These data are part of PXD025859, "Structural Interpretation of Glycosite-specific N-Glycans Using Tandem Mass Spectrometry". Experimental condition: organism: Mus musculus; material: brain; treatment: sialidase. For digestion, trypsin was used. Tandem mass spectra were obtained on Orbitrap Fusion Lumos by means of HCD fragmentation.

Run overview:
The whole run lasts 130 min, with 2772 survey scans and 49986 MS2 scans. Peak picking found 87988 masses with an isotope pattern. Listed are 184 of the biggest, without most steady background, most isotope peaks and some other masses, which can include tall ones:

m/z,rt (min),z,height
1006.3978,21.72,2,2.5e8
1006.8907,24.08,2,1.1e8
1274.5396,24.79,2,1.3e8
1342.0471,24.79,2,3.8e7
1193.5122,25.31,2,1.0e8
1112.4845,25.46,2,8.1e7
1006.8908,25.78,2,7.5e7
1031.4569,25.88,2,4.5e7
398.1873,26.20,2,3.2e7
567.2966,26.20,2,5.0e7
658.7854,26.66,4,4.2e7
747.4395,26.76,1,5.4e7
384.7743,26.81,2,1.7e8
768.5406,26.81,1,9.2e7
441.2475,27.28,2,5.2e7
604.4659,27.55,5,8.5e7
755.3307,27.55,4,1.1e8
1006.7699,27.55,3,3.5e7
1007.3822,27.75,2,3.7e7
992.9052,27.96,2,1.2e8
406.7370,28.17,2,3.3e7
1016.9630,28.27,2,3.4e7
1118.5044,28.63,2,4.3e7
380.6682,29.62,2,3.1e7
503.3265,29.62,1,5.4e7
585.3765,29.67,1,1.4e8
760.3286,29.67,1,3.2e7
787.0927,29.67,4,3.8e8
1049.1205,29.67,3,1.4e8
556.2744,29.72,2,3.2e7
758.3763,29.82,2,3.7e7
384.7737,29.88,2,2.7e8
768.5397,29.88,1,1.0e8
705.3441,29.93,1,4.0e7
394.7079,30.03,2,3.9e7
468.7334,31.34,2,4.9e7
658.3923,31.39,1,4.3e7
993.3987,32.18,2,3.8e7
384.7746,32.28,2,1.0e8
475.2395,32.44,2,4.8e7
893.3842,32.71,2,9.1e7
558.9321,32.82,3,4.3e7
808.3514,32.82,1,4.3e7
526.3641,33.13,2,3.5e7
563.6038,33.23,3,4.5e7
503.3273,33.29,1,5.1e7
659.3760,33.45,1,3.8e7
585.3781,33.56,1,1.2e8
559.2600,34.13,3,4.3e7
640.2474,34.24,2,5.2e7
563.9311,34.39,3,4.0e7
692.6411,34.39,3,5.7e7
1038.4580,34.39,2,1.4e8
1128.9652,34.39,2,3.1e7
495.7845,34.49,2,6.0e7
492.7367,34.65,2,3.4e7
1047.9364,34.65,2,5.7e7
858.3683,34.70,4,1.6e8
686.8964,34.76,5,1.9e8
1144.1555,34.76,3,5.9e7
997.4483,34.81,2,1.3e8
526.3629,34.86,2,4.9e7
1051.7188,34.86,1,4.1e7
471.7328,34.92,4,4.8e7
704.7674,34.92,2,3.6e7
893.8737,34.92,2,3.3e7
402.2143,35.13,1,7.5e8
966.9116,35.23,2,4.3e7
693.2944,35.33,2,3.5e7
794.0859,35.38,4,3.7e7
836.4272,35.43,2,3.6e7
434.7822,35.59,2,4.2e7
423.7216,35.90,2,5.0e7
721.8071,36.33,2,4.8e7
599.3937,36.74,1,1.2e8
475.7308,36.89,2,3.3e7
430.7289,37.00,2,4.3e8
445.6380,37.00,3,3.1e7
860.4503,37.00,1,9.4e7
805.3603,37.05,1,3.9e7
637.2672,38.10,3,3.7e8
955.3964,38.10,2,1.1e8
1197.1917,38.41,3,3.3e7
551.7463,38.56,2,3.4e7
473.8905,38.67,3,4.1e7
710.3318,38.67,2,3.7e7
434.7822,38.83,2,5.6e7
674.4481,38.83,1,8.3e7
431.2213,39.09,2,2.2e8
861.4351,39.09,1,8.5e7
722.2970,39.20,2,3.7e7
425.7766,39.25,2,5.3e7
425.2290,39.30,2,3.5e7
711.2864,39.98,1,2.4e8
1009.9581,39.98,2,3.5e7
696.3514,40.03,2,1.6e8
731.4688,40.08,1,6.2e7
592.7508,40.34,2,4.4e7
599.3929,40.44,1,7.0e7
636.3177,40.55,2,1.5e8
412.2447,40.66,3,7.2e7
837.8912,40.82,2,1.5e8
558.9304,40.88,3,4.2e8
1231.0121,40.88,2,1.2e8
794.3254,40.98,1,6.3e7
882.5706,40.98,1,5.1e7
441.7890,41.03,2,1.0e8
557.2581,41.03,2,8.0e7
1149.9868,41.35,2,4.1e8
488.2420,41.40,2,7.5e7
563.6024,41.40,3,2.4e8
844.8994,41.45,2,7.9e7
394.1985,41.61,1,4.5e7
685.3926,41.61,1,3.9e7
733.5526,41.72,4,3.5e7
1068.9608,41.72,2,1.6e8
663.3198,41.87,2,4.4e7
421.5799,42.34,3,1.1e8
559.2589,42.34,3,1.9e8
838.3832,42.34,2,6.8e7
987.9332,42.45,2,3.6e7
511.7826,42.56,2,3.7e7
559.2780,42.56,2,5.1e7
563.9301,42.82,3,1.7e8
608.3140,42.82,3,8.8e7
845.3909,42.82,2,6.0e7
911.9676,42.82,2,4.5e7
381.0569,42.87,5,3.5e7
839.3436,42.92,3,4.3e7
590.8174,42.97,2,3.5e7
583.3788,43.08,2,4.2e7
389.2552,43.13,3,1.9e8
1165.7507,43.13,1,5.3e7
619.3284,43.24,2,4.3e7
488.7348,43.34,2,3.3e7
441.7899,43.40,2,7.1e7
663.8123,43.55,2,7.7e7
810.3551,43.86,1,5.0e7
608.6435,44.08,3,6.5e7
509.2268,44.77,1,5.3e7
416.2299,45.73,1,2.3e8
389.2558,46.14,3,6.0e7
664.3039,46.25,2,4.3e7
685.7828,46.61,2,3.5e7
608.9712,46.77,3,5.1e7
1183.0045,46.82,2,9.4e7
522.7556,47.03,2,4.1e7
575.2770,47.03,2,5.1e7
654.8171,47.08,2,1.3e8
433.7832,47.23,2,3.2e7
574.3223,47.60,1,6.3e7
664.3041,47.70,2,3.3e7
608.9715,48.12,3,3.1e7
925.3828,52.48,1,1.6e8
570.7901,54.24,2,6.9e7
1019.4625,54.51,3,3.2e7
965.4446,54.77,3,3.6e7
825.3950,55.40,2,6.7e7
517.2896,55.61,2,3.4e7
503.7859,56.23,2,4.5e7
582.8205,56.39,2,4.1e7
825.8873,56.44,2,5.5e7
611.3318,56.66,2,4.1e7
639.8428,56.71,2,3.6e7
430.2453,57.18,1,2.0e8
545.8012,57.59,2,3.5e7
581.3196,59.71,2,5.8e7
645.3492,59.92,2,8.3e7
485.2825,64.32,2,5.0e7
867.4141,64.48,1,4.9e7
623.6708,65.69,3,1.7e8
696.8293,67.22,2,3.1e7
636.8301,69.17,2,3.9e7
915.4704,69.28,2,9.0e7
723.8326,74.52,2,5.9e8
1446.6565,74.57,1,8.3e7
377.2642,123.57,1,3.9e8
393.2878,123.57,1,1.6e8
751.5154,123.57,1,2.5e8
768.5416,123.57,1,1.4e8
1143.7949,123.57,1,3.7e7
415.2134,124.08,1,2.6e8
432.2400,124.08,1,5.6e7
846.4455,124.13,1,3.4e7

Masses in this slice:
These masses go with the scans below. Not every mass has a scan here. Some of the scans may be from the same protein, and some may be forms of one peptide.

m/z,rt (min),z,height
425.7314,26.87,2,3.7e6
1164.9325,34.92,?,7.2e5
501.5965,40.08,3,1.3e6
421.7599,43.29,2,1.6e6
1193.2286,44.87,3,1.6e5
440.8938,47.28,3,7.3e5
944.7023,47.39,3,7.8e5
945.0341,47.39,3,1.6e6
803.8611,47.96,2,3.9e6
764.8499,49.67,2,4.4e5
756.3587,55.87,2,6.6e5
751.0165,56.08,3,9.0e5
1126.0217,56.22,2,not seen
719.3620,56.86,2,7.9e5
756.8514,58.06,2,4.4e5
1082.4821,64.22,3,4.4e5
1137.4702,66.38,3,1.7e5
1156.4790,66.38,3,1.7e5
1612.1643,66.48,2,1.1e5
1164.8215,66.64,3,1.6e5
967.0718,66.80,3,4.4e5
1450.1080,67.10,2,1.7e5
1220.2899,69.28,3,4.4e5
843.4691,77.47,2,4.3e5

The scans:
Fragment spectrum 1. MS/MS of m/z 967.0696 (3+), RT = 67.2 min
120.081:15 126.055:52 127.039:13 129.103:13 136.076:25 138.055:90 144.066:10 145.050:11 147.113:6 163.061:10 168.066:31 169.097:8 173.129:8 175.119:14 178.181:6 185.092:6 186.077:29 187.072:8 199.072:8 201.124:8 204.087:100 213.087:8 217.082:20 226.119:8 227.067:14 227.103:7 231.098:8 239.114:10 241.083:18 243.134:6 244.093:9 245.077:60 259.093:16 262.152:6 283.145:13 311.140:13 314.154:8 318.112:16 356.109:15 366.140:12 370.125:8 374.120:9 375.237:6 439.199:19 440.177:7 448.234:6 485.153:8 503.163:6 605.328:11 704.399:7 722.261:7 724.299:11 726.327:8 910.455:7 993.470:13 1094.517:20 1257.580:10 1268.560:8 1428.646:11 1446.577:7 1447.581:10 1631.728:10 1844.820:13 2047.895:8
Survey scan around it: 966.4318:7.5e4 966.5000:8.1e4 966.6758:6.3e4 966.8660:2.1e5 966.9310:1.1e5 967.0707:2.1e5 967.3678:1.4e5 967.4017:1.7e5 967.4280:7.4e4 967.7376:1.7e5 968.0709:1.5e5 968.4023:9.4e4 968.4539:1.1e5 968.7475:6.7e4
Fragment assignments: 175.119: y1 +R, 262.152: y2 +S, 375.237: y3 +L, 605.328: y5 +TE, 704.399: y6 +V, 993.470: y8 +C(+57.02)E, 1094.517: y9 +T, 1257.580: y10 +Y, 1428.646: y12 +GN, 187.072: b2 +DA, 318.112: b3 +M, 138.055: HexNAc fragment, 144.066: HexNAc fragment, 168.066: HexNAc-2H2O, 186.077: HexNAc-H2O, 204.087: HexNAc, 366.140: HexHexNAc, 1844.820: Y0, 2047.895: Y1, 173.129: internal VT-28, 201.124: internal VT, 213.087: internal TE-18, 231.098: internal TE, 243.134: internal EL, 136.076: imm Y
Top hit: DAMVGN(+1054.37)YTC(+57.02)EVTELSR (confidence 0.90)
From: Isoform 2 of Leukocyte surface antigen CD47 (Cd47, Q61735-2) (or a close relative)

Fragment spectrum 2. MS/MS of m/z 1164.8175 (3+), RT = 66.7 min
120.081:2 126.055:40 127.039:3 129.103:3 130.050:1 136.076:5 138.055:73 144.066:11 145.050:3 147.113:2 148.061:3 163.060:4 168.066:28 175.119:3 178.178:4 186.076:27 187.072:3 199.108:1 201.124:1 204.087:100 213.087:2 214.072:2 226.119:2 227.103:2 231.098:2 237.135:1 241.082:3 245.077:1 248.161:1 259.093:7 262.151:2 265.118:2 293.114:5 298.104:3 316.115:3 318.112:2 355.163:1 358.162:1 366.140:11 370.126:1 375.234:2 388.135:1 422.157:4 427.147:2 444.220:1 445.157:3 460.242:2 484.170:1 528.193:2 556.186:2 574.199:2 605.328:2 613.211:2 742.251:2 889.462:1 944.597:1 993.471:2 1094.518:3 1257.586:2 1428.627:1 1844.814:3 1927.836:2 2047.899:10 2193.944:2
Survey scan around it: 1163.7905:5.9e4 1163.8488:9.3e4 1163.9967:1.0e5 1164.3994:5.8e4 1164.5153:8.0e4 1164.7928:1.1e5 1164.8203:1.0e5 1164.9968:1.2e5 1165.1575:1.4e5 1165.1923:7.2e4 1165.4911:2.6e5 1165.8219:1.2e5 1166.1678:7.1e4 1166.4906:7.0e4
Fragment assignments: 175.119: y1 +R, 262.151: y2 +S, 375.234: y3 +L, 605.328: y5 +TE, 993.471: y8 +C(+57.02)EV, 1094.518: y9 +T, 1257.586: y10 +Y, 1428.627: y12 +GN, 187.072: b2 +DA, 318.112: b3 +M, 138.055: HexNAc fragment, 144.066: HexNAc fragment, 168.066: HexNAc-2H2O, 186.076: HexNAc-H2O, 204.087: HexNAc, 366.140: HexHexNAc, 528.193: Hex2HexNAc, 1844.814: Y0, 2047.899: Y1, 2193.944: Y1+Fuc, 201.124: internal VT, 213.087: internal TE-18, 231.098: internal TE, 265.118: internal YT, 136.076: imm Y
Top hit: DAMVGN(+1647.61)YTC(+57.02)EVTELSR (confidence 0.90)
From: Isoform 2 of Leukocyte surface antigen CD47 (Cd47, Q61735-2) (or a close relative)

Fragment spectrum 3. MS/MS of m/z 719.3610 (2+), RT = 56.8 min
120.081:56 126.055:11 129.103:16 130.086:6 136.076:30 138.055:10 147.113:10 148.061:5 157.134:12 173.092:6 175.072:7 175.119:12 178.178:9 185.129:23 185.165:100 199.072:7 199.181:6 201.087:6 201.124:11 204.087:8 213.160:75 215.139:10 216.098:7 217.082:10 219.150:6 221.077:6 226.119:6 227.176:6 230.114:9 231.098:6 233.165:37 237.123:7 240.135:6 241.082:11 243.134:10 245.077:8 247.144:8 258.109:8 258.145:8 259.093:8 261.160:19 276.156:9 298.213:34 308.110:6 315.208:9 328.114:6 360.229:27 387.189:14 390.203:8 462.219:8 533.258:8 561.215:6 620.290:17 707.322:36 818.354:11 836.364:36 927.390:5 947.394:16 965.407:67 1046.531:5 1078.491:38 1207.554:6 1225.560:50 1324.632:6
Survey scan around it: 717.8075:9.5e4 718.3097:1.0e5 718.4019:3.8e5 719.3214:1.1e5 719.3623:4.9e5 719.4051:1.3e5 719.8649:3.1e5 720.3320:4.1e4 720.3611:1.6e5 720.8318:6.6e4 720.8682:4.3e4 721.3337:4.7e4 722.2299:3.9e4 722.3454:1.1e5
Fragment assignments: 147.113: y1 +K, 276.156: y2 +E, 533.258: y4 +Q(+0.98)Q, 620.290: y5 +S, 707.322: y6 +S, 836.364: y7 +E, 965.407: y8 +E, 1078.491: y9 +L, 1225.560: y10 +F, 1324.632: y11 +V, 213.160: b2 +IV, 360.229: b3 +F, 129.103: y1-18, 130.086: y1-17, 258.145: y2-18, 387.189: y3-17, 818.354: y7-18, 947.394: y8-18, 1207.554: y10-18, 185.165: a2, 175.072: internal SS, 199.072: internal ES-18, 215.139: internal LE-28, 217.082: internal ES, 219.150: internal VF-28, 230.114: internal Q(+0.98)Q-28, 231.098: internal EE-28, 233.165: internal FL-28, 241.082: internal EE-18, 243.134: internal LE, 247.144: internal VF, 258.109: internal Q(+0.98)Q, 259.093: internal EE, 261.160: internal FL, 390.203: internal FLE, 120.081: imm F
Top hit: IVFLEESSQ(+0.98)QEK (confidence 0.50) or IVFLEESSQQ(+0.98)EK (confidence 0.50)
The doubt is over which residue is modified.
From: Guanine deaminase (Gda, Q9R111)

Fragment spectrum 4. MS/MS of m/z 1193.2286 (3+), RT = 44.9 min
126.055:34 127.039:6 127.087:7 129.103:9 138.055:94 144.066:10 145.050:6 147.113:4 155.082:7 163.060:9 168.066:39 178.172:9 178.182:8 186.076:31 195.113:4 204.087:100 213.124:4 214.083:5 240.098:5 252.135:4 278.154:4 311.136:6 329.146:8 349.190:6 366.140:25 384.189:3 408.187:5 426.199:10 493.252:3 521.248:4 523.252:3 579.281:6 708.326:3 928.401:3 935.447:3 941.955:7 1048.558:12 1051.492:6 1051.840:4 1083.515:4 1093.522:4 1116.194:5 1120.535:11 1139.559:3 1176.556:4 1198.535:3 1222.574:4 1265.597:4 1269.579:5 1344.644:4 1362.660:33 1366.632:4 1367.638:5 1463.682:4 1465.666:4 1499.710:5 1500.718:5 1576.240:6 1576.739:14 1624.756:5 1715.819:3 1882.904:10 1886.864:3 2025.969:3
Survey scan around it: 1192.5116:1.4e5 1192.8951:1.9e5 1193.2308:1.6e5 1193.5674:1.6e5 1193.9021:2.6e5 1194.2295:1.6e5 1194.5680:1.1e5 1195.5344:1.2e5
Fragment assignments: 147.113: y1 +K, 278.154: y2 +M, 349.190: y3 +A, 579.281: y5 +TE, 708.326: y6 +Q(+0.98), 935.447: y9 +GAV, 1093.522: y11 +GT, 1265.597: y13 +AT, 1362.660: y14 +P, 1499.710: y15 +H, 1882.904: y19, 941.955: y19^2+, 1576.240: y35^2+, 1624.756: y36^2+ +P, 329.146: b4, 426.199: b5 +P, 523.252: b6 +P, 129.103: y1-18, 1176.556: y12-18, 1344.644: y14-18, 214.083: b3-18, 311.136: b4-18, 408.187: b5-18, 252.135: internal GPP, 384.189: internal PASQ, 521.248: internal PASQH, 1500.718: y15 isotope, 1576.739: y35^2+ isotope
Top hit: SSGPPPPSGSSGSEAAAGAAAPASQHPATGTGAVQ(+0.98)TEAMK picked at isotope +1 (confidence 0.90)
From: Caprin-1 (Caprin1, Q60865)

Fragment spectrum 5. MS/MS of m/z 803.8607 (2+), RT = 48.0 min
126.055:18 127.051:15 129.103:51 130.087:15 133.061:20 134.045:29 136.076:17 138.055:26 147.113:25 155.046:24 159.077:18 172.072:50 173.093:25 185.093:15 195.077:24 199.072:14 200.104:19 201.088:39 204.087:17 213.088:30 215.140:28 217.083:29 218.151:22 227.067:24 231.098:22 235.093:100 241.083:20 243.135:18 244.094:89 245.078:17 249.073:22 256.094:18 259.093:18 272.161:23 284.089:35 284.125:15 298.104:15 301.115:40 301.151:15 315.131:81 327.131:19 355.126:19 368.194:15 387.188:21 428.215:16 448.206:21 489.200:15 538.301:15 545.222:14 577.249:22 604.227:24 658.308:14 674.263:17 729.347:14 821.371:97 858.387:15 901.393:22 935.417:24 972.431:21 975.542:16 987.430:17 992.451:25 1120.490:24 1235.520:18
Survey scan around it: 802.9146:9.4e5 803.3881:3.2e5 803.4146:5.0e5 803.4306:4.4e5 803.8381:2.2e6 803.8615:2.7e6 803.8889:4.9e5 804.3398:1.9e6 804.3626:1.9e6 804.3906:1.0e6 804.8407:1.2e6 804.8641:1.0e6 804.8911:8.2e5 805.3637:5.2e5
Fragment assignments: 134.045: y1 +D, 235.093: y2 +T, 244.094: b2 +DQ, 315.131: b3 +A, 428.215: b4 +L, 901.393: b8, 972.431: b9 +A, 217.083: y2-18, 387.188: y4-18, 227.067: b2-17, 298.104: b3-17, 538.301: b5-18, 272.161: internal TGL
Top hit: DQALKDDDAETGLTD (confidence 0.99)
From: Synaptotagmin-1 (Syt1, P46096)

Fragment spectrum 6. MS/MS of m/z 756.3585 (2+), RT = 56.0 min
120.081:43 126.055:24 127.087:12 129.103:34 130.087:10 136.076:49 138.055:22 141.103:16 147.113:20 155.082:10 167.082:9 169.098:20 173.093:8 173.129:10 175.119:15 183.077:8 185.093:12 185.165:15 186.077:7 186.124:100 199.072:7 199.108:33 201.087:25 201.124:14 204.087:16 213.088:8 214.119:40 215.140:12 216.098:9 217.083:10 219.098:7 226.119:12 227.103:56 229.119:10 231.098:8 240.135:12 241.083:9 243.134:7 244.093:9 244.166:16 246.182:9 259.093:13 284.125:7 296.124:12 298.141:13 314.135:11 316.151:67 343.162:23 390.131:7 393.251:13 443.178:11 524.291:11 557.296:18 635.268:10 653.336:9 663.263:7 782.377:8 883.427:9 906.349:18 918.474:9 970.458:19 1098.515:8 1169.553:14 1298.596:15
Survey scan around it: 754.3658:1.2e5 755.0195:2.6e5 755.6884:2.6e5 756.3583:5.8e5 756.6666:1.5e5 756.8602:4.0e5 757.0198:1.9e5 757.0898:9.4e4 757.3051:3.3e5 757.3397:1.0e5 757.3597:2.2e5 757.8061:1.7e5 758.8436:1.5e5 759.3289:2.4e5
Fragment assignments: 147.113: y1 +K, 246.182: y2 +V, 393.251: y3 +F, 524.291: y4 +M, 653.336: y5 +E, 782.377: y6 +E, 883.427: y7 +T, 970.458: y8 +S, 1098.515: y9 +Q, 1169.553: y10 +A, 1298.596: y11 +E, 214.119: b2 +NV, 343.162: b3 +E, 129.103: y1-18, 130.087: y1-17, 186.124: a2, 390.131: internal EEM, 120.081: imm F
Top hit: NVEAQSTEEMFVK (confidence 0.99)
From: Isoform 2 of Leukocyte surface antigen CD47 (Cd47, Q61735-2) (or a close relative)

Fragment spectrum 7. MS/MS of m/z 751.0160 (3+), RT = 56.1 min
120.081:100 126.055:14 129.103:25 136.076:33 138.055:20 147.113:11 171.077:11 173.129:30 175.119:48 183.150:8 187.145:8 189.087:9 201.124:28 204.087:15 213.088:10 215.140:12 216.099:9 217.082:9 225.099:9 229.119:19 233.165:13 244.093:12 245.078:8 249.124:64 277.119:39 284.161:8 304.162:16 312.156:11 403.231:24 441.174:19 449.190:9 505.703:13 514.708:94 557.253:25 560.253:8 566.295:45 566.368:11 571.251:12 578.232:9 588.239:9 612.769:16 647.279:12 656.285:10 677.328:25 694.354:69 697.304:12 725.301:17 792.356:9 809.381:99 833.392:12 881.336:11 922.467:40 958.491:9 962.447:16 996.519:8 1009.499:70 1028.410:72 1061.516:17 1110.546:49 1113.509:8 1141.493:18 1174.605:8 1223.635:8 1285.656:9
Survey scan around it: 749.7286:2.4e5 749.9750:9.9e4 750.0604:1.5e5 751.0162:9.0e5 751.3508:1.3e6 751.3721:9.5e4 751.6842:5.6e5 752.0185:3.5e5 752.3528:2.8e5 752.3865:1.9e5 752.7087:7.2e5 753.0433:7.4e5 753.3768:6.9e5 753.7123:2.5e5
Fragment assignments: 175.119: y1 +R, 304.162: y2 +E, 403.231: y3 +V, 566.295: y4 +Y, 694.354: y5 +Q, 809.381: y6 +D, 922.467: y7 +L, 1009.499: y8 +S, 1110.546: y9 +T, 1223.635: y10 +I, 277.119: b2 +FQ(+0.98), 588.239: b5 +SSH, 725.301: b6 +H, 1028.410: b9 +STD, 514.708: b9^2+, 1141.493: b10 +I, 571.251: b10^2+, 677.328: y5-17, 792.356: y6-17, 505.703: b9-18^2+, 612.769: b11-18^2+, 656.285: b12-18^2+, 249.124: a2, 697.304: a6, 171.077: internal ST-18, 173.129: internal SL-28, 187.145: internal IT-28, 189.087: internal ST, 201.124: internal SL, 215.140: internal IT, 216.099: internal DQ-28, 217.082: internal Q(+0.98)S, 225.099: internal SH, 229.119: internal DI, 244.093: internal DQ, 441.174: internal Q(+0.98)SSH, 449.190: internal SSHH, 120.081: imm F, 136.076: imm Y
Top hit: FQ(+0.98)SSHHSTDITSLDQYVER (confidence 0.98)
From: Endoplasmin (Hsp90b1, P08113)

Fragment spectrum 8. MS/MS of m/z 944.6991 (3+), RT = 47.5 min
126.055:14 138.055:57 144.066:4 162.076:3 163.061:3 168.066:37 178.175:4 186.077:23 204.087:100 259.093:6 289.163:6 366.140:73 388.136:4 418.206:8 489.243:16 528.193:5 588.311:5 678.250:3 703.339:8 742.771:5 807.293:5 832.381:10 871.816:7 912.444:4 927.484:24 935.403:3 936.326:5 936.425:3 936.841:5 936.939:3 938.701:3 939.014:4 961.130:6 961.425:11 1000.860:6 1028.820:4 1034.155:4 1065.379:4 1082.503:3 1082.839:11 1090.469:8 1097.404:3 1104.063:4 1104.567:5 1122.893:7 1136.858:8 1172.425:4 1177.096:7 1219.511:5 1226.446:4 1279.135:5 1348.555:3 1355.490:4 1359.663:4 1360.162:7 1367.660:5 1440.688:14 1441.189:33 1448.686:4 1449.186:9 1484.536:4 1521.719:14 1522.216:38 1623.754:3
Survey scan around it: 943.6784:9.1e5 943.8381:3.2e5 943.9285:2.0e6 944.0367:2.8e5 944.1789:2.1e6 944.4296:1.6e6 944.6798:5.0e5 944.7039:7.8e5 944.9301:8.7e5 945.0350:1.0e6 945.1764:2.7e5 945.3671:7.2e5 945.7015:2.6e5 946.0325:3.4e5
Fragment assignments: 289.163: y2 +NR, 418.206: y3 +E, 489.243: y4 +A, 588.311: y5 +V, 703.339: y6 +D, 832.381: y7 +E, 961.425: y8 +E, 1090.469: y9 +E, 1219.511: y10 +E, 1348.555: y11 +E, 259.093: b2 +EE, 1097.404: b10, 1226.446: b11 +E, 1355.490: b12 +E, 678.250: b12^2+, 1484.536: b13 +E, 742.771: b13^2+, 807.293: b14^2+ +E, 871.816: b15^2+ +E, 1000.860: b17^2+ +EE, 1065.379: b18^2+ +E, 1122.893: b19^2+ +D, 1172.425: b20^2+ +V, 938.701: precursor-18^3+, 388.136: internal EEE
Top hit: EEAHGEQ(+0.98)GEEEEEEEEEEDVAENR (confidence 0.90)
From: Nischarin (Nisch, Q80TM9)

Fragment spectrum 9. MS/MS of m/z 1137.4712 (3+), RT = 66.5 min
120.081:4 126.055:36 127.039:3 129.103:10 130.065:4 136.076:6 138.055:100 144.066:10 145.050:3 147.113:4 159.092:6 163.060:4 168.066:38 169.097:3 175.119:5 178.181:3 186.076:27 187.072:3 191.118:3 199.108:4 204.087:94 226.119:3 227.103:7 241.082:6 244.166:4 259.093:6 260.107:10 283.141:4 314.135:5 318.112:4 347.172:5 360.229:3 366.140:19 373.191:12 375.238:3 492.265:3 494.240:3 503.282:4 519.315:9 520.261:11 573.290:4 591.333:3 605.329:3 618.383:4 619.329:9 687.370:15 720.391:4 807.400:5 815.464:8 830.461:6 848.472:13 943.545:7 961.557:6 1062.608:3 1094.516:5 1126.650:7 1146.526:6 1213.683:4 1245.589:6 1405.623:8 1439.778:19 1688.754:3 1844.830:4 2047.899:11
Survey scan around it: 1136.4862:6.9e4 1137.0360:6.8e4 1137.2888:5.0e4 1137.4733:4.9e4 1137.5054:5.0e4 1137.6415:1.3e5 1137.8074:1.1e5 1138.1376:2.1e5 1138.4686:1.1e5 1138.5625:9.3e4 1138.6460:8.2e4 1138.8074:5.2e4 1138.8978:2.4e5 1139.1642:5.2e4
Fragment assignments: 175.119: y1 +R, 375.238: y3 +LS, 605.329: y5 +TE, 1094.516: y9, 187.072: b2 +DA, 318.112: b3 +M, 687.370: y6-17, 138.055: HexNAc fragment, 144.066: HexNAc fragment, 168.066: HexNAc-2H2O, 186.076: HexNAc-H2O, 204.087: HexNAc, 366.140: HexHexNAc, 1844.830: Y0, 2047.899: Y1, 136.076: imm Y
Top hit: DAMVGN(+1565.56)YTC(+57.02)EVTELSR (confidence 0.90)
From: Isoform 2 of Leukocyte surface antigen CD47 (Cd47, Q61735-2) (or a close relative)

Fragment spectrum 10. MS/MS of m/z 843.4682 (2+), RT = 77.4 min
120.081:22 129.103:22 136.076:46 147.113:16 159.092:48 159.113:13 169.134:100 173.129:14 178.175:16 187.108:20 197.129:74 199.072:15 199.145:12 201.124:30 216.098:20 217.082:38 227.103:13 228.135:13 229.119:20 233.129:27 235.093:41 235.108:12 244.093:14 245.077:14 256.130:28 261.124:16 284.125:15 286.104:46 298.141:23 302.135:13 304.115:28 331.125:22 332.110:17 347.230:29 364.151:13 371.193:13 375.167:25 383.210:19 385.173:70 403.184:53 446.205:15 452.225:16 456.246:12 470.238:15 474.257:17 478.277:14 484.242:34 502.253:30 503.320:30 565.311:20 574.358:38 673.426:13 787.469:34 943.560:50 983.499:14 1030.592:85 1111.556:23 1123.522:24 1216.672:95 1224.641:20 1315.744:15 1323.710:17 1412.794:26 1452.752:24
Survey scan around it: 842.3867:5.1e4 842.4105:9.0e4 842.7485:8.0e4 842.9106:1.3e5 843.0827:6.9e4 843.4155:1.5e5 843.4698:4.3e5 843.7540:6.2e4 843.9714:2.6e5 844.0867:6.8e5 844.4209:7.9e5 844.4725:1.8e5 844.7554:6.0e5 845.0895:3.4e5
Fragment assignments: 147.113: y1 +K, 347.230: y3 +SL, 503.320: y5 +GV, 574.358: y6 +A, 673.426: y7 +V, 787.469: y8 +N, 943.560: y10 +GV, 1030.592: y11 +S, 1216.672: y12 +W, 1315.744: y13 +V, 1412.794: y14 +P, 371.193: b4, 129.103: y1-18, 256.130: b3-18, 228.135: internal VAG, 383.210: internal PVW, 470.238: internal PVWS, 159.092: imm W
Top hit: SSVPVWSGVNVAGVSLK (confidence 0.99)
From: L-lactate dehydrogenase A chain (Ldha, P06151)

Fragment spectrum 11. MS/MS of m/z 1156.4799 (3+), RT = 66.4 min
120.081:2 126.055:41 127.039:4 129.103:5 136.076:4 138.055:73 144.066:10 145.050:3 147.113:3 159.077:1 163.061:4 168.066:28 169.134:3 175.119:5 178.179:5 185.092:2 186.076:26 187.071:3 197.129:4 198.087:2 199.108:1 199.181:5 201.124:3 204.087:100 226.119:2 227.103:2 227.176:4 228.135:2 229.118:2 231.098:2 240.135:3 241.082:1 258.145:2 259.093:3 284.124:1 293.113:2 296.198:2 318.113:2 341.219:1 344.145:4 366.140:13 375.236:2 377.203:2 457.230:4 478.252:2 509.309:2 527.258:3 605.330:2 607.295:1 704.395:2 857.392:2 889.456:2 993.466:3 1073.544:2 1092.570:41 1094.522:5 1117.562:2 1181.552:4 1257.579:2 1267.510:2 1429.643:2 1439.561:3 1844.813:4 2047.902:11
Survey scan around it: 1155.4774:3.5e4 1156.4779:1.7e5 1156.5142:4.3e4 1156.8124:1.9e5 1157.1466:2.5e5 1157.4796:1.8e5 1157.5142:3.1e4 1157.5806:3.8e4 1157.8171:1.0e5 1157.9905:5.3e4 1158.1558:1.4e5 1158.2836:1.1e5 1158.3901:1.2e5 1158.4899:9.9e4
Fragment assignments: 175.119: y1 +R, 375.236: y3 +LS, 605.330: y5 +TE, 704.395: y6 +V, 993.466: y8 +C(+57.02)E, 1094.522: y9 +T, 1257.579: y10 +Y, 187.071: b2 +DA, 318.113: b3 +M, 159.077: a2, 138.055: HexNAc fragment, 144.066: HexNAc fragment, 168.066: HexNAc-2H2O, 186.076: HexNAc-H2O, 204.087: HexNAc, 366.140: HexHexNAc, 1844.813: Y0, 2047.902: Y1, 201.124: internal VT, 229.118: internal EV, 231.098: internal TE, 136.076: imm Y
Top hit: DAMVGNYTC(+57.02)EVTELSR with an N-glycan of about 1623 Da, composition not settled (confidence 0.90)
From: Isoform 2 of Leukocyte surface antigen CD47 (Cd47, Q61735-2) (or a close relative)

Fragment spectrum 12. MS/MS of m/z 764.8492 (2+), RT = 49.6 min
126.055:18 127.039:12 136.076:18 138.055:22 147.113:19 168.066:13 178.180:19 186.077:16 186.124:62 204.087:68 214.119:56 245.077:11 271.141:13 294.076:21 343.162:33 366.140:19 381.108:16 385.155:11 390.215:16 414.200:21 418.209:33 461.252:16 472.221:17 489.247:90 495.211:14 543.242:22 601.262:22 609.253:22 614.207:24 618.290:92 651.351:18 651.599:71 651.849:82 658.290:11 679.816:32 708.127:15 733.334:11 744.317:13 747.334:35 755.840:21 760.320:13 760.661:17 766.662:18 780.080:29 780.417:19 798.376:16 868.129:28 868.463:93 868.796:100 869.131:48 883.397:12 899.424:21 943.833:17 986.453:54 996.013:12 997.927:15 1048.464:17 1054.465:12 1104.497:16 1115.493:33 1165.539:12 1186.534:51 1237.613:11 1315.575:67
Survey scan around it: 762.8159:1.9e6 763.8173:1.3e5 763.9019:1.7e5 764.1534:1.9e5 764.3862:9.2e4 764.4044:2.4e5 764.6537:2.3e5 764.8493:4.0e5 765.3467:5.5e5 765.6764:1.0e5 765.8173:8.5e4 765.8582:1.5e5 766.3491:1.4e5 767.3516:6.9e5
Against scan 6, this peptide measures about 16.98 Da heavier. Shared peaks include scan 6's b2, b3 and y1. Moved by the same mass: that scan's y9 to 1115.493, y10 to 1186.534, y11 to 1315.575.
Fragment assignments: 147.113: y1 +K, 798.376: y6, 899.424: y7 +T, 986.453: y8 +S, 1115.493: y9 +Q(+0.98), 1186.534: y10 +A, 1315.575: y11 +E, 658.290: y11^2+, 214.119: b2 +NV, 343.162: b3 +E, 414.200: b4 +A, 543.242: b5 +Q(+0.98), 186.124: a2, 755.840: precursor-18^2+
Top hit: NVEAQ(+0.98)STEEM(+15.99)FVK (confidence 0.99)
From: Isoform 2 of Leukocyte surface antigen CD47 (Cd47, Q61735-2) (or a close relative)

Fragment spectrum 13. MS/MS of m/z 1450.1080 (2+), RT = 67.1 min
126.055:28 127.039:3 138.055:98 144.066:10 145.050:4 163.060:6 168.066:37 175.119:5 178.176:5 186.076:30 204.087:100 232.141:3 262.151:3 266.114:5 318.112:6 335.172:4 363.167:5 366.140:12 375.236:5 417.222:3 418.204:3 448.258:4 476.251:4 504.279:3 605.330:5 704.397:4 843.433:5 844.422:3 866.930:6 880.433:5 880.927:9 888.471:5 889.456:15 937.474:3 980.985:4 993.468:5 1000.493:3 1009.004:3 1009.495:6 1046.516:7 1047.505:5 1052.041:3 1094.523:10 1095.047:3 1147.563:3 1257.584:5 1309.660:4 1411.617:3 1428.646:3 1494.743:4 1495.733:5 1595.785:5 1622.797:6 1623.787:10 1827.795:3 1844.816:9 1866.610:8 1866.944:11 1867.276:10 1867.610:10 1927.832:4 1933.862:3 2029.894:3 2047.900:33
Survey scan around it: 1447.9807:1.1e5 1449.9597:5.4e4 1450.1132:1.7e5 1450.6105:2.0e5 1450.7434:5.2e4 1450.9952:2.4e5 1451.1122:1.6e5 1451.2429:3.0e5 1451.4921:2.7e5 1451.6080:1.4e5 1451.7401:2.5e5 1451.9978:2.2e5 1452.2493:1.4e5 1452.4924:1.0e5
Fragment assignments: 175.119: y1 +R, 262.151: y2 +S, 375.236: y3 +L, 504.279: y4 +E, 605.330: y5 +T, 704.397: y6 +V, 993.468: y8 +C(+57.02)E, 1094.523: y9 +T, 1257.584: y10 +Y, 1428.646: y12 +GN, 318.112: b3 +DAM, 1411.617: y12-17, 138.055: HexNAc fragment, 144.066: HexNAc fragment, 168.066: HexNAc-2H2O, 186.076: HexNAc-H2O, 204.087: HexNAc, 366.140: HexHexNAc, 1844.816: Y0, 2047.900: Y1
Top hit: DAMVGNYTC(+57.02)EVTELSR, glycosylated (about 1054 Da of glycan, composition uncertain) (confidence 0.90)
From: Isoform 2 of Leukocyte surface antigen CD47 (Cd47, Q61735-2) (or a close relative)

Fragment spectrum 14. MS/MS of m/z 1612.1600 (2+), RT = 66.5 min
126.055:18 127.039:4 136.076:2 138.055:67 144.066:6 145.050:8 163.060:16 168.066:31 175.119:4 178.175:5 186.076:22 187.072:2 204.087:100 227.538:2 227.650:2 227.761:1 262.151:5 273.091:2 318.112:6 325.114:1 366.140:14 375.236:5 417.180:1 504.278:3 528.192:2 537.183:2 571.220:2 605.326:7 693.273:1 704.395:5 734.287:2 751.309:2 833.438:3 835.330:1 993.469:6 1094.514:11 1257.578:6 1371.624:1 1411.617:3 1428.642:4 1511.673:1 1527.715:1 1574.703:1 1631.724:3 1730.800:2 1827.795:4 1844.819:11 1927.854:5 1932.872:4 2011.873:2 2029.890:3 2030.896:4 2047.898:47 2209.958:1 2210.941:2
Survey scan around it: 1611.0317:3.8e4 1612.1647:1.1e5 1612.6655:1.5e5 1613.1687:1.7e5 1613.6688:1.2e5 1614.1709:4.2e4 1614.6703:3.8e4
Fragment assignments: 175.119: y1 +R, 262.151: y2 +S, 375.236: y3 +L, 504.278: y4 +E, 605.326: y5 +T, 704.395: y6 +V, 833.438: y7 +E, 993.469: y8 +C(+57.02), 1094.514: y9 +T, 1257.578: y10 +Y, 1371.624: y11 +N, 1428.642: y12 +G, 1527.715: y13 +V, 187.072: b2 +DA, 318.112: b3 +M, 417.180: b4 +V, 751.309: b7 +GNY, 1411.617: y12-17, 571.220: b6-17, 734.287: b7-17, 835.330: b8-17, 138.055: HexNAc fragment, 144.066: HexNAc fragment, 168.066: HexNAc-2H2O, 186.076: HexNAc-H2O, 204.087: HexNAc, 366.140: HexHexNAc, 528.192: Hex2HexNAc, 1844.819: Y0, 2047.898: Y1, 136.076: imm Y
Top hit: DAMVGN(+1378.48)YTC(+57.02)EVTELSR (confidence 0.90)
From: Isoform 2 of Leukocyte surface antigen CD47 (Cd47, Q61735-2) (or a close relative)

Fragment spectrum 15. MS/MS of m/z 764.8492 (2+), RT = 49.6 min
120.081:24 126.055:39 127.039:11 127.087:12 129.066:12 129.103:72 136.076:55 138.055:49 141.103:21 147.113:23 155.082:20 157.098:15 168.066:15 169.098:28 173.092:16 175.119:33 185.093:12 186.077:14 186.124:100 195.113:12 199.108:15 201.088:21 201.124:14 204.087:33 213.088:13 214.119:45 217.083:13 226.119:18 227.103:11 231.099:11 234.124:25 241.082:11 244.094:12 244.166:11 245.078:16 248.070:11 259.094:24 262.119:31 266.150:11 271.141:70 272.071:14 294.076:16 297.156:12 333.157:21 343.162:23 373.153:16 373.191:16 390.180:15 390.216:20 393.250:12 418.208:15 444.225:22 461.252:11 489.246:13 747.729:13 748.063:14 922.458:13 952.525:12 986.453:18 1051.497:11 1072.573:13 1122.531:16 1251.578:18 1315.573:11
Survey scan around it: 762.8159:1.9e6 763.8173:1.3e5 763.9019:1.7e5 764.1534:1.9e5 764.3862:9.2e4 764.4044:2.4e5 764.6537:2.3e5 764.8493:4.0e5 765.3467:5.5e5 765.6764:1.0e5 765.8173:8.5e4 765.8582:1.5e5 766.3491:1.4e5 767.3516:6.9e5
Fragment assignments: 147.113: y1 +K, 393.250: y3 +FV, 986.453: y8, 1315.573: y11 +EAQ(+0.98), 214.119: b2 +NV, 343.162: b3 +E, 129.103: y1-18, 922.458: y8-64, 1051.497: y9-64, 1122.531: y10-64, 1251.578: y11-64, 186.124: a2, 120.081: imm F
Top hit: NVEAQ(+0.98)STEEM(+15.99)FVK (confidence 0.50)
From: Isoform 2 of Leukocyte surface antigen CD47 (Cd47, Q61735-2) (or a close relative), if the peptide is right

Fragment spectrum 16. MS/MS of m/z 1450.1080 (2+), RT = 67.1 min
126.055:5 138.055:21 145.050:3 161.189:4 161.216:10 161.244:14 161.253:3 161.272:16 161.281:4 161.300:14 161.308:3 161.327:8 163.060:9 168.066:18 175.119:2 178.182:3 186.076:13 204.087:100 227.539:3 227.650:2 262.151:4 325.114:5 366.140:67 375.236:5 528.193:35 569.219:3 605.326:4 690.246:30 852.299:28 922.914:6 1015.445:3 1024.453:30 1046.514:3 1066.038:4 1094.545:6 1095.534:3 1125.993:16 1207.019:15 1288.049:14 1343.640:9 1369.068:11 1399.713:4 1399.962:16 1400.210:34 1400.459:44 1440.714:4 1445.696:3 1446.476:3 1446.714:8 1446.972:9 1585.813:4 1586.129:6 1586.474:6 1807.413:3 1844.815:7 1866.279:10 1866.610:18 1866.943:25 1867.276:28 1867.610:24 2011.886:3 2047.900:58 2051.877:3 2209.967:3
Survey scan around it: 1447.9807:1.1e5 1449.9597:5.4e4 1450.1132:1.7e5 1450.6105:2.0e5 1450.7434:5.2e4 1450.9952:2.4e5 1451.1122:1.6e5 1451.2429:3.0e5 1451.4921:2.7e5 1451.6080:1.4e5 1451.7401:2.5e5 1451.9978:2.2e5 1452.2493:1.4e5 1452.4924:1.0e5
Fragment assignments: 175.119: y1 +R, 262.151: y2 +S, 375.236: y3 +L, 605.326: y5 +TE, 138.055: HexNAc fragment, 168.066: HexNAc-2H2O, 186.076: HexNAc-H2O, 204.087: HexNAc, 366.140: HexHexNAc, 528.193: Hex2HexNAc, 922.914: Y0^2+, 1024.453: Y1^2+, 1125.993: Y2^2+, 1207.019: Y3^2+, 1288.049: Y4^2+, 1369.068: Y5^2+, 1844.815: Y0, 2047.900: Y1
Top hit: DAMVGNYTC(+57.02)EVTELSR with an N-glycan of about 1054 Da, composition not settled (confidence 0.90)
From: Isoform 2 of Leukocyte surface antigen CD47 (Cd47, Q61735-2) (or a close relative)

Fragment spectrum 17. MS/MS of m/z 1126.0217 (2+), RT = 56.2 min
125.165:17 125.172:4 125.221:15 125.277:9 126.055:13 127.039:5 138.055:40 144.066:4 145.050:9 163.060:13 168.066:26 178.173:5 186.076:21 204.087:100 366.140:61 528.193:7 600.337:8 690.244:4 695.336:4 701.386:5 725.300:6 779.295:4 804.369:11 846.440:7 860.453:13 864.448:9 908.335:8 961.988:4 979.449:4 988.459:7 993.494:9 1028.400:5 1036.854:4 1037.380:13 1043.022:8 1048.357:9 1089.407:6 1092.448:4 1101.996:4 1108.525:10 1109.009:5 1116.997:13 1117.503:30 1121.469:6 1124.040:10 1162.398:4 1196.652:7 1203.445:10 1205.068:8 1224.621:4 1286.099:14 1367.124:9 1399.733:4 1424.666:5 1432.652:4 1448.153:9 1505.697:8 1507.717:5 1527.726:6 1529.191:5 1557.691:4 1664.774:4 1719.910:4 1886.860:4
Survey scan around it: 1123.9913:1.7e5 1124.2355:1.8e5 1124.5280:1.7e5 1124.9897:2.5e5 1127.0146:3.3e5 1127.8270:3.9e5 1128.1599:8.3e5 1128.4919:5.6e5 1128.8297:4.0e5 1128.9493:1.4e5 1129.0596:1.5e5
Fragment assignments: 695.336: y5, 1224.621: y10, 1527.726: y13 +STD, 1664.774: y14 +H, 988.459: y17^2+ +SSH, 979.449: y17-18^2+, 1424.666: b13-17, 1117.503: precursor-17^2+
Top hit: FQSSHHSTDITSLDQ(+0.98)YVER (confidence 0.50)
From: Endoplasmin (Hsp90b1, P08113), if the peptide is right

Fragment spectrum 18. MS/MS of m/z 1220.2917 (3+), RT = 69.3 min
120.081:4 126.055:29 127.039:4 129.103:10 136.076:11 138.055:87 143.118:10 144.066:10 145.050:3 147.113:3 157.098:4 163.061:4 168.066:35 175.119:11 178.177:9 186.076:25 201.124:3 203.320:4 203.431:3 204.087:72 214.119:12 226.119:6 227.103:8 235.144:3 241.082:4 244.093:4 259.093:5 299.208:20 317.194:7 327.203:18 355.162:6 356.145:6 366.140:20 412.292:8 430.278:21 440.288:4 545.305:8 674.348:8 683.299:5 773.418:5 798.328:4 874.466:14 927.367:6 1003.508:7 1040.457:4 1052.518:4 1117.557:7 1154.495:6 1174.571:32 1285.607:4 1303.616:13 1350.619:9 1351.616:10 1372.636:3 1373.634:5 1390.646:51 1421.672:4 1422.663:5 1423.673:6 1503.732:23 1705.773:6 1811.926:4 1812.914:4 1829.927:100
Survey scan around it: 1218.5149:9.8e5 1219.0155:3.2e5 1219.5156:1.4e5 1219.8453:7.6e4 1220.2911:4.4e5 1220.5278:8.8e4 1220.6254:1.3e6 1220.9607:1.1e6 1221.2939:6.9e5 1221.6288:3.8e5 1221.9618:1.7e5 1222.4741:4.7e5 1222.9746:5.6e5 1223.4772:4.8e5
Fragment assignments: 175.119: y1 +R, 317.194: y3 +AA, 430.278: y4 +I, 545.305: y5 +D, 674.348: y6 +E, 773.418: y7 +V, 874.466: y8 +T, 1003.508: y9 +E, 1117.557: y10 +N, 1174.571: y11 +G
Top hit: VIM(+15.99)VTGDHPITAKAIAKGVGIIS(+79.97)DGNETVEDIAAR picked at isotope +1 (confidence 0.80)
From: Sodium/potassium-transporting ATPase subunit alpha-1 (ATP1A1, P09572, Gallus gallus), if the peptide is right

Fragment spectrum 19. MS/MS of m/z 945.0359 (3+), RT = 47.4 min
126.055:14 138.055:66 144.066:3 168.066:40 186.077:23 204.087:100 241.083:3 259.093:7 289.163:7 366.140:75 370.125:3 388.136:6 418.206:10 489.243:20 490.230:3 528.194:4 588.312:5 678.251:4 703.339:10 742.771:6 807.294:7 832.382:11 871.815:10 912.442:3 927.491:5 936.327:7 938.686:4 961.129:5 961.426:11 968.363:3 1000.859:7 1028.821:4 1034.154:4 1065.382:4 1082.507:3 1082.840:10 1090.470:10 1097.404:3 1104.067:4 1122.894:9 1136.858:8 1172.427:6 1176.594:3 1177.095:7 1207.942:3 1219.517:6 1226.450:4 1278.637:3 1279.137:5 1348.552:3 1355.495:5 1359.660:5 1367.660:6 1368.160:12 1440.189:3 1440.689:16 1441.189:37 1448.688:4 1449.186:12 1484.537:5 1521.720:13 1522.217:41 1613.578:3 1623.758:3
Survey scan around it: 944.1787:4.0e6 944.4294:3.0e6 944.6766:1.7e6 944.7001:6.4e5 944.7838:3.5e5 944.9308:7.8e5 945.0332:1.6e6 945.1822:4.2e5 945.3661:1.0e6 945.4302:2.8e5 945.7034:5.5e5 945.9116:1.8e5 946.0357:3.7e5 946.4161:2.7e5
Fragment assignments: 289.163: y2 +NR, 418.206: y3 +E, 489.243: y4 +A, 588.312: y5 +V, 703.339: y6 +D, 832.382: y7 +E, 961.426: y8 +E, 1090.470: y9 +E, 1219.517: y10 +E, 1348.552: y11 +E, 259.093: b2 +EE, 968.363: b9, 1097.404: b10 +E, 1226.450: b11 +E, 1355.495: b12 +E, 678.251: b12^2+, 1484.537: b13 +E, 742.771: b13^2+, 1613.578: b14 +E, 807.294: b14^2+, 871.815: b15^2+ +E, 936.327: b16^2+ +E, 1000.859: b17^2+ +E, 1065.382: b18^2+ +E, 1122.894: b19^2+ +D, 1172.427: b20^2+ +V, 1207.942: b21^2+ +A, 241.083: b2-18, 370.125: internal EEE-18, 388.136: internal EEE
Top hit: EEAHGEQ(+0.98)GEEEEEEEEEEDVAENR picked at isotope +1 (confidence 0.90)
From: Nischarin (Nisch, Q80TM9)

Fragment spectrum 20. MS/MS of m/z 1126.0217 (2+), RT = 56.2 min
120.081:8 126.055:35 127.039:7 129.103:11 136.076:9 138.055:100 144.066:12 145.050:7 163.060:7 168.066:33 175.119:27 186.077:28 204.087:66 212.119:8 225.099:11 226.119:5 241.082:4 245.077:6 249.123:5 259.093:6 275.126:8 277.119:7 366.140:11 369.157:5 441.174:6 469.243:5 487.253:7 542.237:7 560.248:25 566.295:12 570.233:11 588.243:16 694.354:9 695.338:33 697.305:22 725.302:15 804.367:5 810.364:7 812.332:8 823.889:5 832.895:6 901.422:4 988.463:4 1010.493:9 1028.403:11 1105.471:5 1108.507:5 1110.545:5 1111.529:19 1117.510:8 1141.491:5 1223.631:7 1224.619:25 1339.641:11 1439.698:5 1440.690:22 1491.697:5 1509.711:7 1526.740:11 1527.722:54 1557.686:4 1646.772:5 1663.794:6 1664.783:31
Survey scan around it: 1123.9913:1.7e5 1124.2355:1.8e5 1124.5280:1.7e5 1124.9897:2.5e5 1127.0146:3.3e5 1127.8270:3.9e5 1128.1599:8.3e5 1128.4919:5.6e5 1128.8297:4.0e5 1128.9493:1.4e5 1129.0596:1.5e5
Same neutral mass as scan 7, in a different charge state and at about the same time. The peaks in common include scan 7's b6, b9, b10, y1, y4, y5, y9 and y10.
Fragment assignments: 175.119: y1 +R, 566.295: y4 +YVE, 694.354: y5 +Q, 1110.545: y9, 1223.631: y10 +I, 1439.698: y12 +TD, 1526.740: y13 +S, 1663.794: y14 +H, 277.119: b2 +FQ(+0.98), 588.243: b5 +SSH, 725.302: b6 +H, 812.332: b7 +S, 1028.403: b9 +TD, 1141.491: b10 +I, 1557.686: b14, 1509.711: y13-17, 1646.772: y14-17, 823.889: y14-17^2+, 570.233: b5-18, 249.123: a2, 560.248: a5, 697.305: a6, 1117.510: precursor-17^2+, 441.174: internal Q(+0.98)SSH, 120.081: imm F, 136.076: imm Y
Top hit: FQ(+0.98)SSHHSTDITSLDQYVER (confidence 0.55) or FQSSHHSTDITSLDQ(+0.98)YVER (confidence 0.35)
The doubt is over which residue is modified.
From: Endoplasmin (Hsp90b1, P08113)

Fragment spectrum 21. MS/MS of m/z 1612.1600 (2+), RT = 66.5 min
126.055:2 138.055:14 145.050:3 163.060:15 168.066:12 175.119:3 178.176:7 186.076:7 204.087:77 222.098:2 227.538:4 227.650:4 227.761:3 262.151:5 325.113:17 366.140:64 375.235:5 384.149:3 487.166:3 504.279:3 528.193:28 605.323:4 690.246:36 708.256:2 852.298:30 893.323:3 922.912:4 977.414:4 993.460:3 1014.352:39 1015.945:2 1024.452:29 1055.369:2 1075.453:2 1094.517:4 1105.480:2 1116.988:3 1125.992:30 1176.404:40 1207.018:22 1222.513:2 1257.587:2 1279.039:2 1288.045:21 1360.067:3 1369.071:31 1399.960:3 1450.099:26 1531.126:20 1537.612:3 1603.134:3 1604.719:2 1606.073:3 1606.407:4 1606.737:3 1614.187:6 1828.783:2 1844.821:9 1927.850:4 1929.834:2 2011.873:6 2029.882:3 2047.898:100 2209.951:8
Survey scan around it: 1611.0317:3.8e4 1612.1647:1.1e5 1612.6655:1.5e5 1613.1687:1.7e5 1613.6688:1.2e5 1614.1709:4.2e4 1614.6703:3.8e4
Fragment assignments: 175.119: y1 +R, 262.151: y2 +S, 375.235: y3 +L, 504.279: y4 +E, 605.323: y5 +T, 993.460: y8 +C(+57.02)EV, 1094.517: y9 +T, 1257.587: y10 +Y, 138.055: HexNAc fragment, 168.066: HexNAc-2H2O, 186.076: HexNAc-H2O, 204.087: HexNAc, 366.140: HexHexNAc, 528.193: Hex2HexNAc, 922.912: Y0^2+, 1024.452: Y1^2+, 1125.992: Y2^2+, 1207.018: Y3^2+, 1288.045: Y4^2+, 1369.071: Y5^2+, 1844.821: Y0, 2047.898: Y1
Top hit: DAMVGN(+1378.48)YTC(+57.02)EVTELSR (confidence 0.90)
From: Isoform 2 of Leukocyte surface antigen CD47 (Cd47, Q61735-2) (or a close relative)

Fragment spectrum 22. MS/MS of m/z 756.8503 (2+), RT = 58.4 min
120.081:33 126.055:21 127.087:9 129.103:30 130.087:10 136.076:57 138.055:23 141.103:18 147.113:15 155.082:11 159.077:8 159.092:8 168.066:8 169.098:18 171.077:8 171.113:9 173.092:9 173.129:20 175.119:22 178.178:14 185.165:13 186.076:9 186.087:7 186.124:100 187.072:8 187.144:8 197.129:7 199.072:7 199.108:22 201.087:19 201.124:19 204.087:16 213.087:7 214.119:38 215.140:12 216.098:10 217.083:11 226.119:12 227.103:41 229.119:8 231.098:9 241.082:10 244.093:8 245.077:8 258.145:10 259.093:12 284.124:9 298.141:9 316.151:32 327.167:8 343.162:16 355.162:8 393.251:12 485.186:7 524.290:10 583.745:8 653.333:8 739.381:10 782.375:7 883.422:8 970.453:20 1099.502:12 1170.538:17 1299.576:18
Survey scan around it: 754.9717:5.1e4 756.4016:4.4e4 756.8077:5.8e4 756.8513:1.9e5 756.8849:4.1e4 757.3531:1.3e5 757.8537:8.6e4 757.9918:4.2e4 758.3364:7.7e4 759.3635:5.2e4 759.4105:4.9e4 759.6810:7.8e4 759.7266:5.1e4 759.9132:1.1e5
Against scan 6, this peptide measures about 0.98 Da heavier. The peaks in common include that scan's b3, y1, y3, y4, y5, y6, y7 and y8. Moved by the same mass: that scan's y9 to 1099.502, y10 to 1170.538, y11 to 1299.576.
Fragment assignments: 147.113: y1 +K, 393.251: y3 +FV, 524.290: y4 +M, 653.333: y5 +E, 782.375: y6 +E, 883.422: y7 +T, 970.453: y8 +S, 1099.502: y9 +Q(+0.98), 1170.538: y10 +A, 1299.576: y11 +E, 214.119: b2 +NV, 343.162: b3 +E, 129.103: y1-18, 130.087: y1-17, 186.124: a2, 120.081: imm F
Top hit: NVEAQ(+0.98)STEEMFVK (confidence 0.99)
From: Isoform 2 of Leukocyte surface antigen CD47 (Cd47, Q61735-2) (or a close relative)

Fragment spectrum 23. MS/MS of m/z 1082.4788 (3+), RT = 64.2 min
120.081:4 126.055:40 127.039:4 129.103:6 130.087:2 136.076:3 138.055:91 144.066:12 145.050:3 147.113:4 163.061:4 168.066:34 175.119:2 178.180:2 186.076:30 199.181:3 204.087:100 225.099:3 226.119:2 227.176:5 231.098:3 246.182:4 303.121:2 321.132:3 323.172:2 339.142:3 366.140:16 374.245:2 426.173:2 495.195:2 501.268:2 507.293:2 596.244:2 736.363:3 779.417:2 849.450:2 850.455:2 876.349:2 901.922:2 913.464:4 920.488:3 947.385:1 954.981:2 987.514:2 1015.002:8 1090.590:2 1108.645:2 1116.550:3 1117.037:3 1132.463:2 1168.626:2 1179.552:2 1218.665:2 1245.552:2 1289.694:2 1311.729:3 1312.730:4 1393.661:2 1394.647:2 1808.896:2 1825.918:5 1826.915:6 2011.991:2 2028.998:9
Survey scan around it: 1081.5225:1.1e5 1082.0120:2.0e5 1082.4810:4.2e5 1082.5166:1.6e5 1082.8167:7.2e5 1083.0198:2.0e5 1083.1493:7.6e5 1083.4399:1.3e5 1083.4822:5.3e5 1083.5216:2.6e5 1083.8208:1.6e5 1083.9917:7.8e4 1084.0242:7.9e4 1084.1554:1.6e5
Fragment assignments: 147.113: y1 +K, 246.182: y2 +V, 227.176: b2 +LL, 374.245: b3 +F, 1179.552: b9, 1394.647: b11 +NT, 129.103: y1-18, 130.087: y1-17, 199.181: a2, 138.055: HexNAc fragment, 144.066: HexNAc fragment, 168.066: HexNAc-2H2O, 186.076: HexNAc-H2O, 204.087: HexNAc, 366.140: HexHexNAc, 1015.002: Y1^2+, 1116.550: Y2^2+, 1825.918: Y0, 2028.998: Y1, 120.081: imm F, 136.076: imm Y, 1826.915: Y0 isotope
Top hit: LLFFDNYEHN(+1419.50)TSVVK (confidence 0.90)
From: Sodium channel regulatory subunit beta-1 (Scn1b, P97952)

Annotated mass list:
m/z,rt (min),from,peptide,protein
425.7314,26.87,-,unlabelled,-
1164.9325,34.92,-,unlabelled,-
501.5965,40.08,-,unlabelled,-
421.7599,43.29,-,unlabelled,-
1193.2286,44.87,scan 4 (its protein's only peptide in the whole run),SSGPPPPSGSSGSEAAAGAAAPASQHPATGTGAVQ(+0.98)TEAMK picked at isotope +1,Caprin1 (rests on one peptide)
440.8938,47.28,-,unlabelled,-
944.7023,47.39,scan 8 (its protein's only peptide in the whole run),EEAHGEQ(+0.98)GEEEEEEEEEEDVAENR,Nisch (rests on one peptide)
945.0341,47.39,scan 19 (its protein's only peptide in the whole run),EEAHGEQ(+0.98)GEEEEEEEEEEDVAENR picked at isotope +1,Nisch (rests on one peptide)
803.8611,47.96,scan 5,DQALKDDDAETGLTD,Syt1
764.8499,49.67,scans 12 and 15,NVEAQ(+0.98)STEEM(+15.99)FVK,Cd47 (or a close relative)
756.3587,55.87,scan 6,NVEAQSTEEMFVK,Cd47 (or a close relative)
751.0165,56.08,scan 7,FQ(+0.98)SSHHSTDITSLDQYVER,Hsp90b1
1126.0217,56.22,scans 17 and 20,FQ(+0.98)SSHHSTDITSLDQYVER (site uncertain),Hsp90b1
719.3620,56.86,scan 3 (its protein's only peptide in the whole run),IVFLEESSQ(+0.98)QEK (site uncertain),Gda (rests on one peptide)
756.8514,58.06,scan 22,NVEAQ(+0.98)STEEMFVK,Cd47 (or a close relative)
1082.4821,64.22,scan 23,LLFFDNYEHN(+1419.50)TSVVK,Scn1b
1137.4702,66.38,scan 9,DAMVGN(+1565.56)YTC(+57.02)EVTELSR,Cd47 (or a close relative)
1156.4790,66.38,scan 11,DAMVGNYTC(+57.02)EVTELSR plus an N-glycan near 1623 Da; its composition is open,Cd47 (or a close relative)
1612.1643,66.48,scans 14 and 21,DAMVGN(+1378.48)YTC(+57.02)EVTELSR,Cd47 (or a close relative)
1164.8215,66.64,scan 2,DAMVGN(+1647.61)YTC(+57.02)EVTELSR,Cd47 (or a close relative)
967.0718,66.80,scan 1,DAMVGN(+1054.37)YTC(+57.02)EVTELSR,Cd47 (or a close relative)
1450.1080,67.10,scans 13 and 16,"DAMVGNYTC(+57.02)EVTELSR with an N-glycan of about 1054 Da, composition not settled",Cd47 (or a close relative)
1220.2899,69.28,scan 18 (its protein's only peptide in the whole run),VIM(+15.99)VTGDHPITAKAIAKGVGIIS(+79.97)DGNETVEDIAAR picked at isotope +1 (uncertain),"ATP1A1, if the peptide is right (rests on one peptide)"
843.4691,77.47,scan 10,SSVPVWSGVNVAGVSLK,Ldha

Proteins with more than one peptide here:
- Scans 1, 2, 6, 9, 11, 12, 13, 14, 16, 21 and 22: 2 peptides of Isoform 2 of Leukocyte surface antigen CD47 (Cd47, Q61735-2). These scans cover residues 45-57 and 104-119 of its 324 residues. Each could also come from a close relative. Scan 15 may belong here too.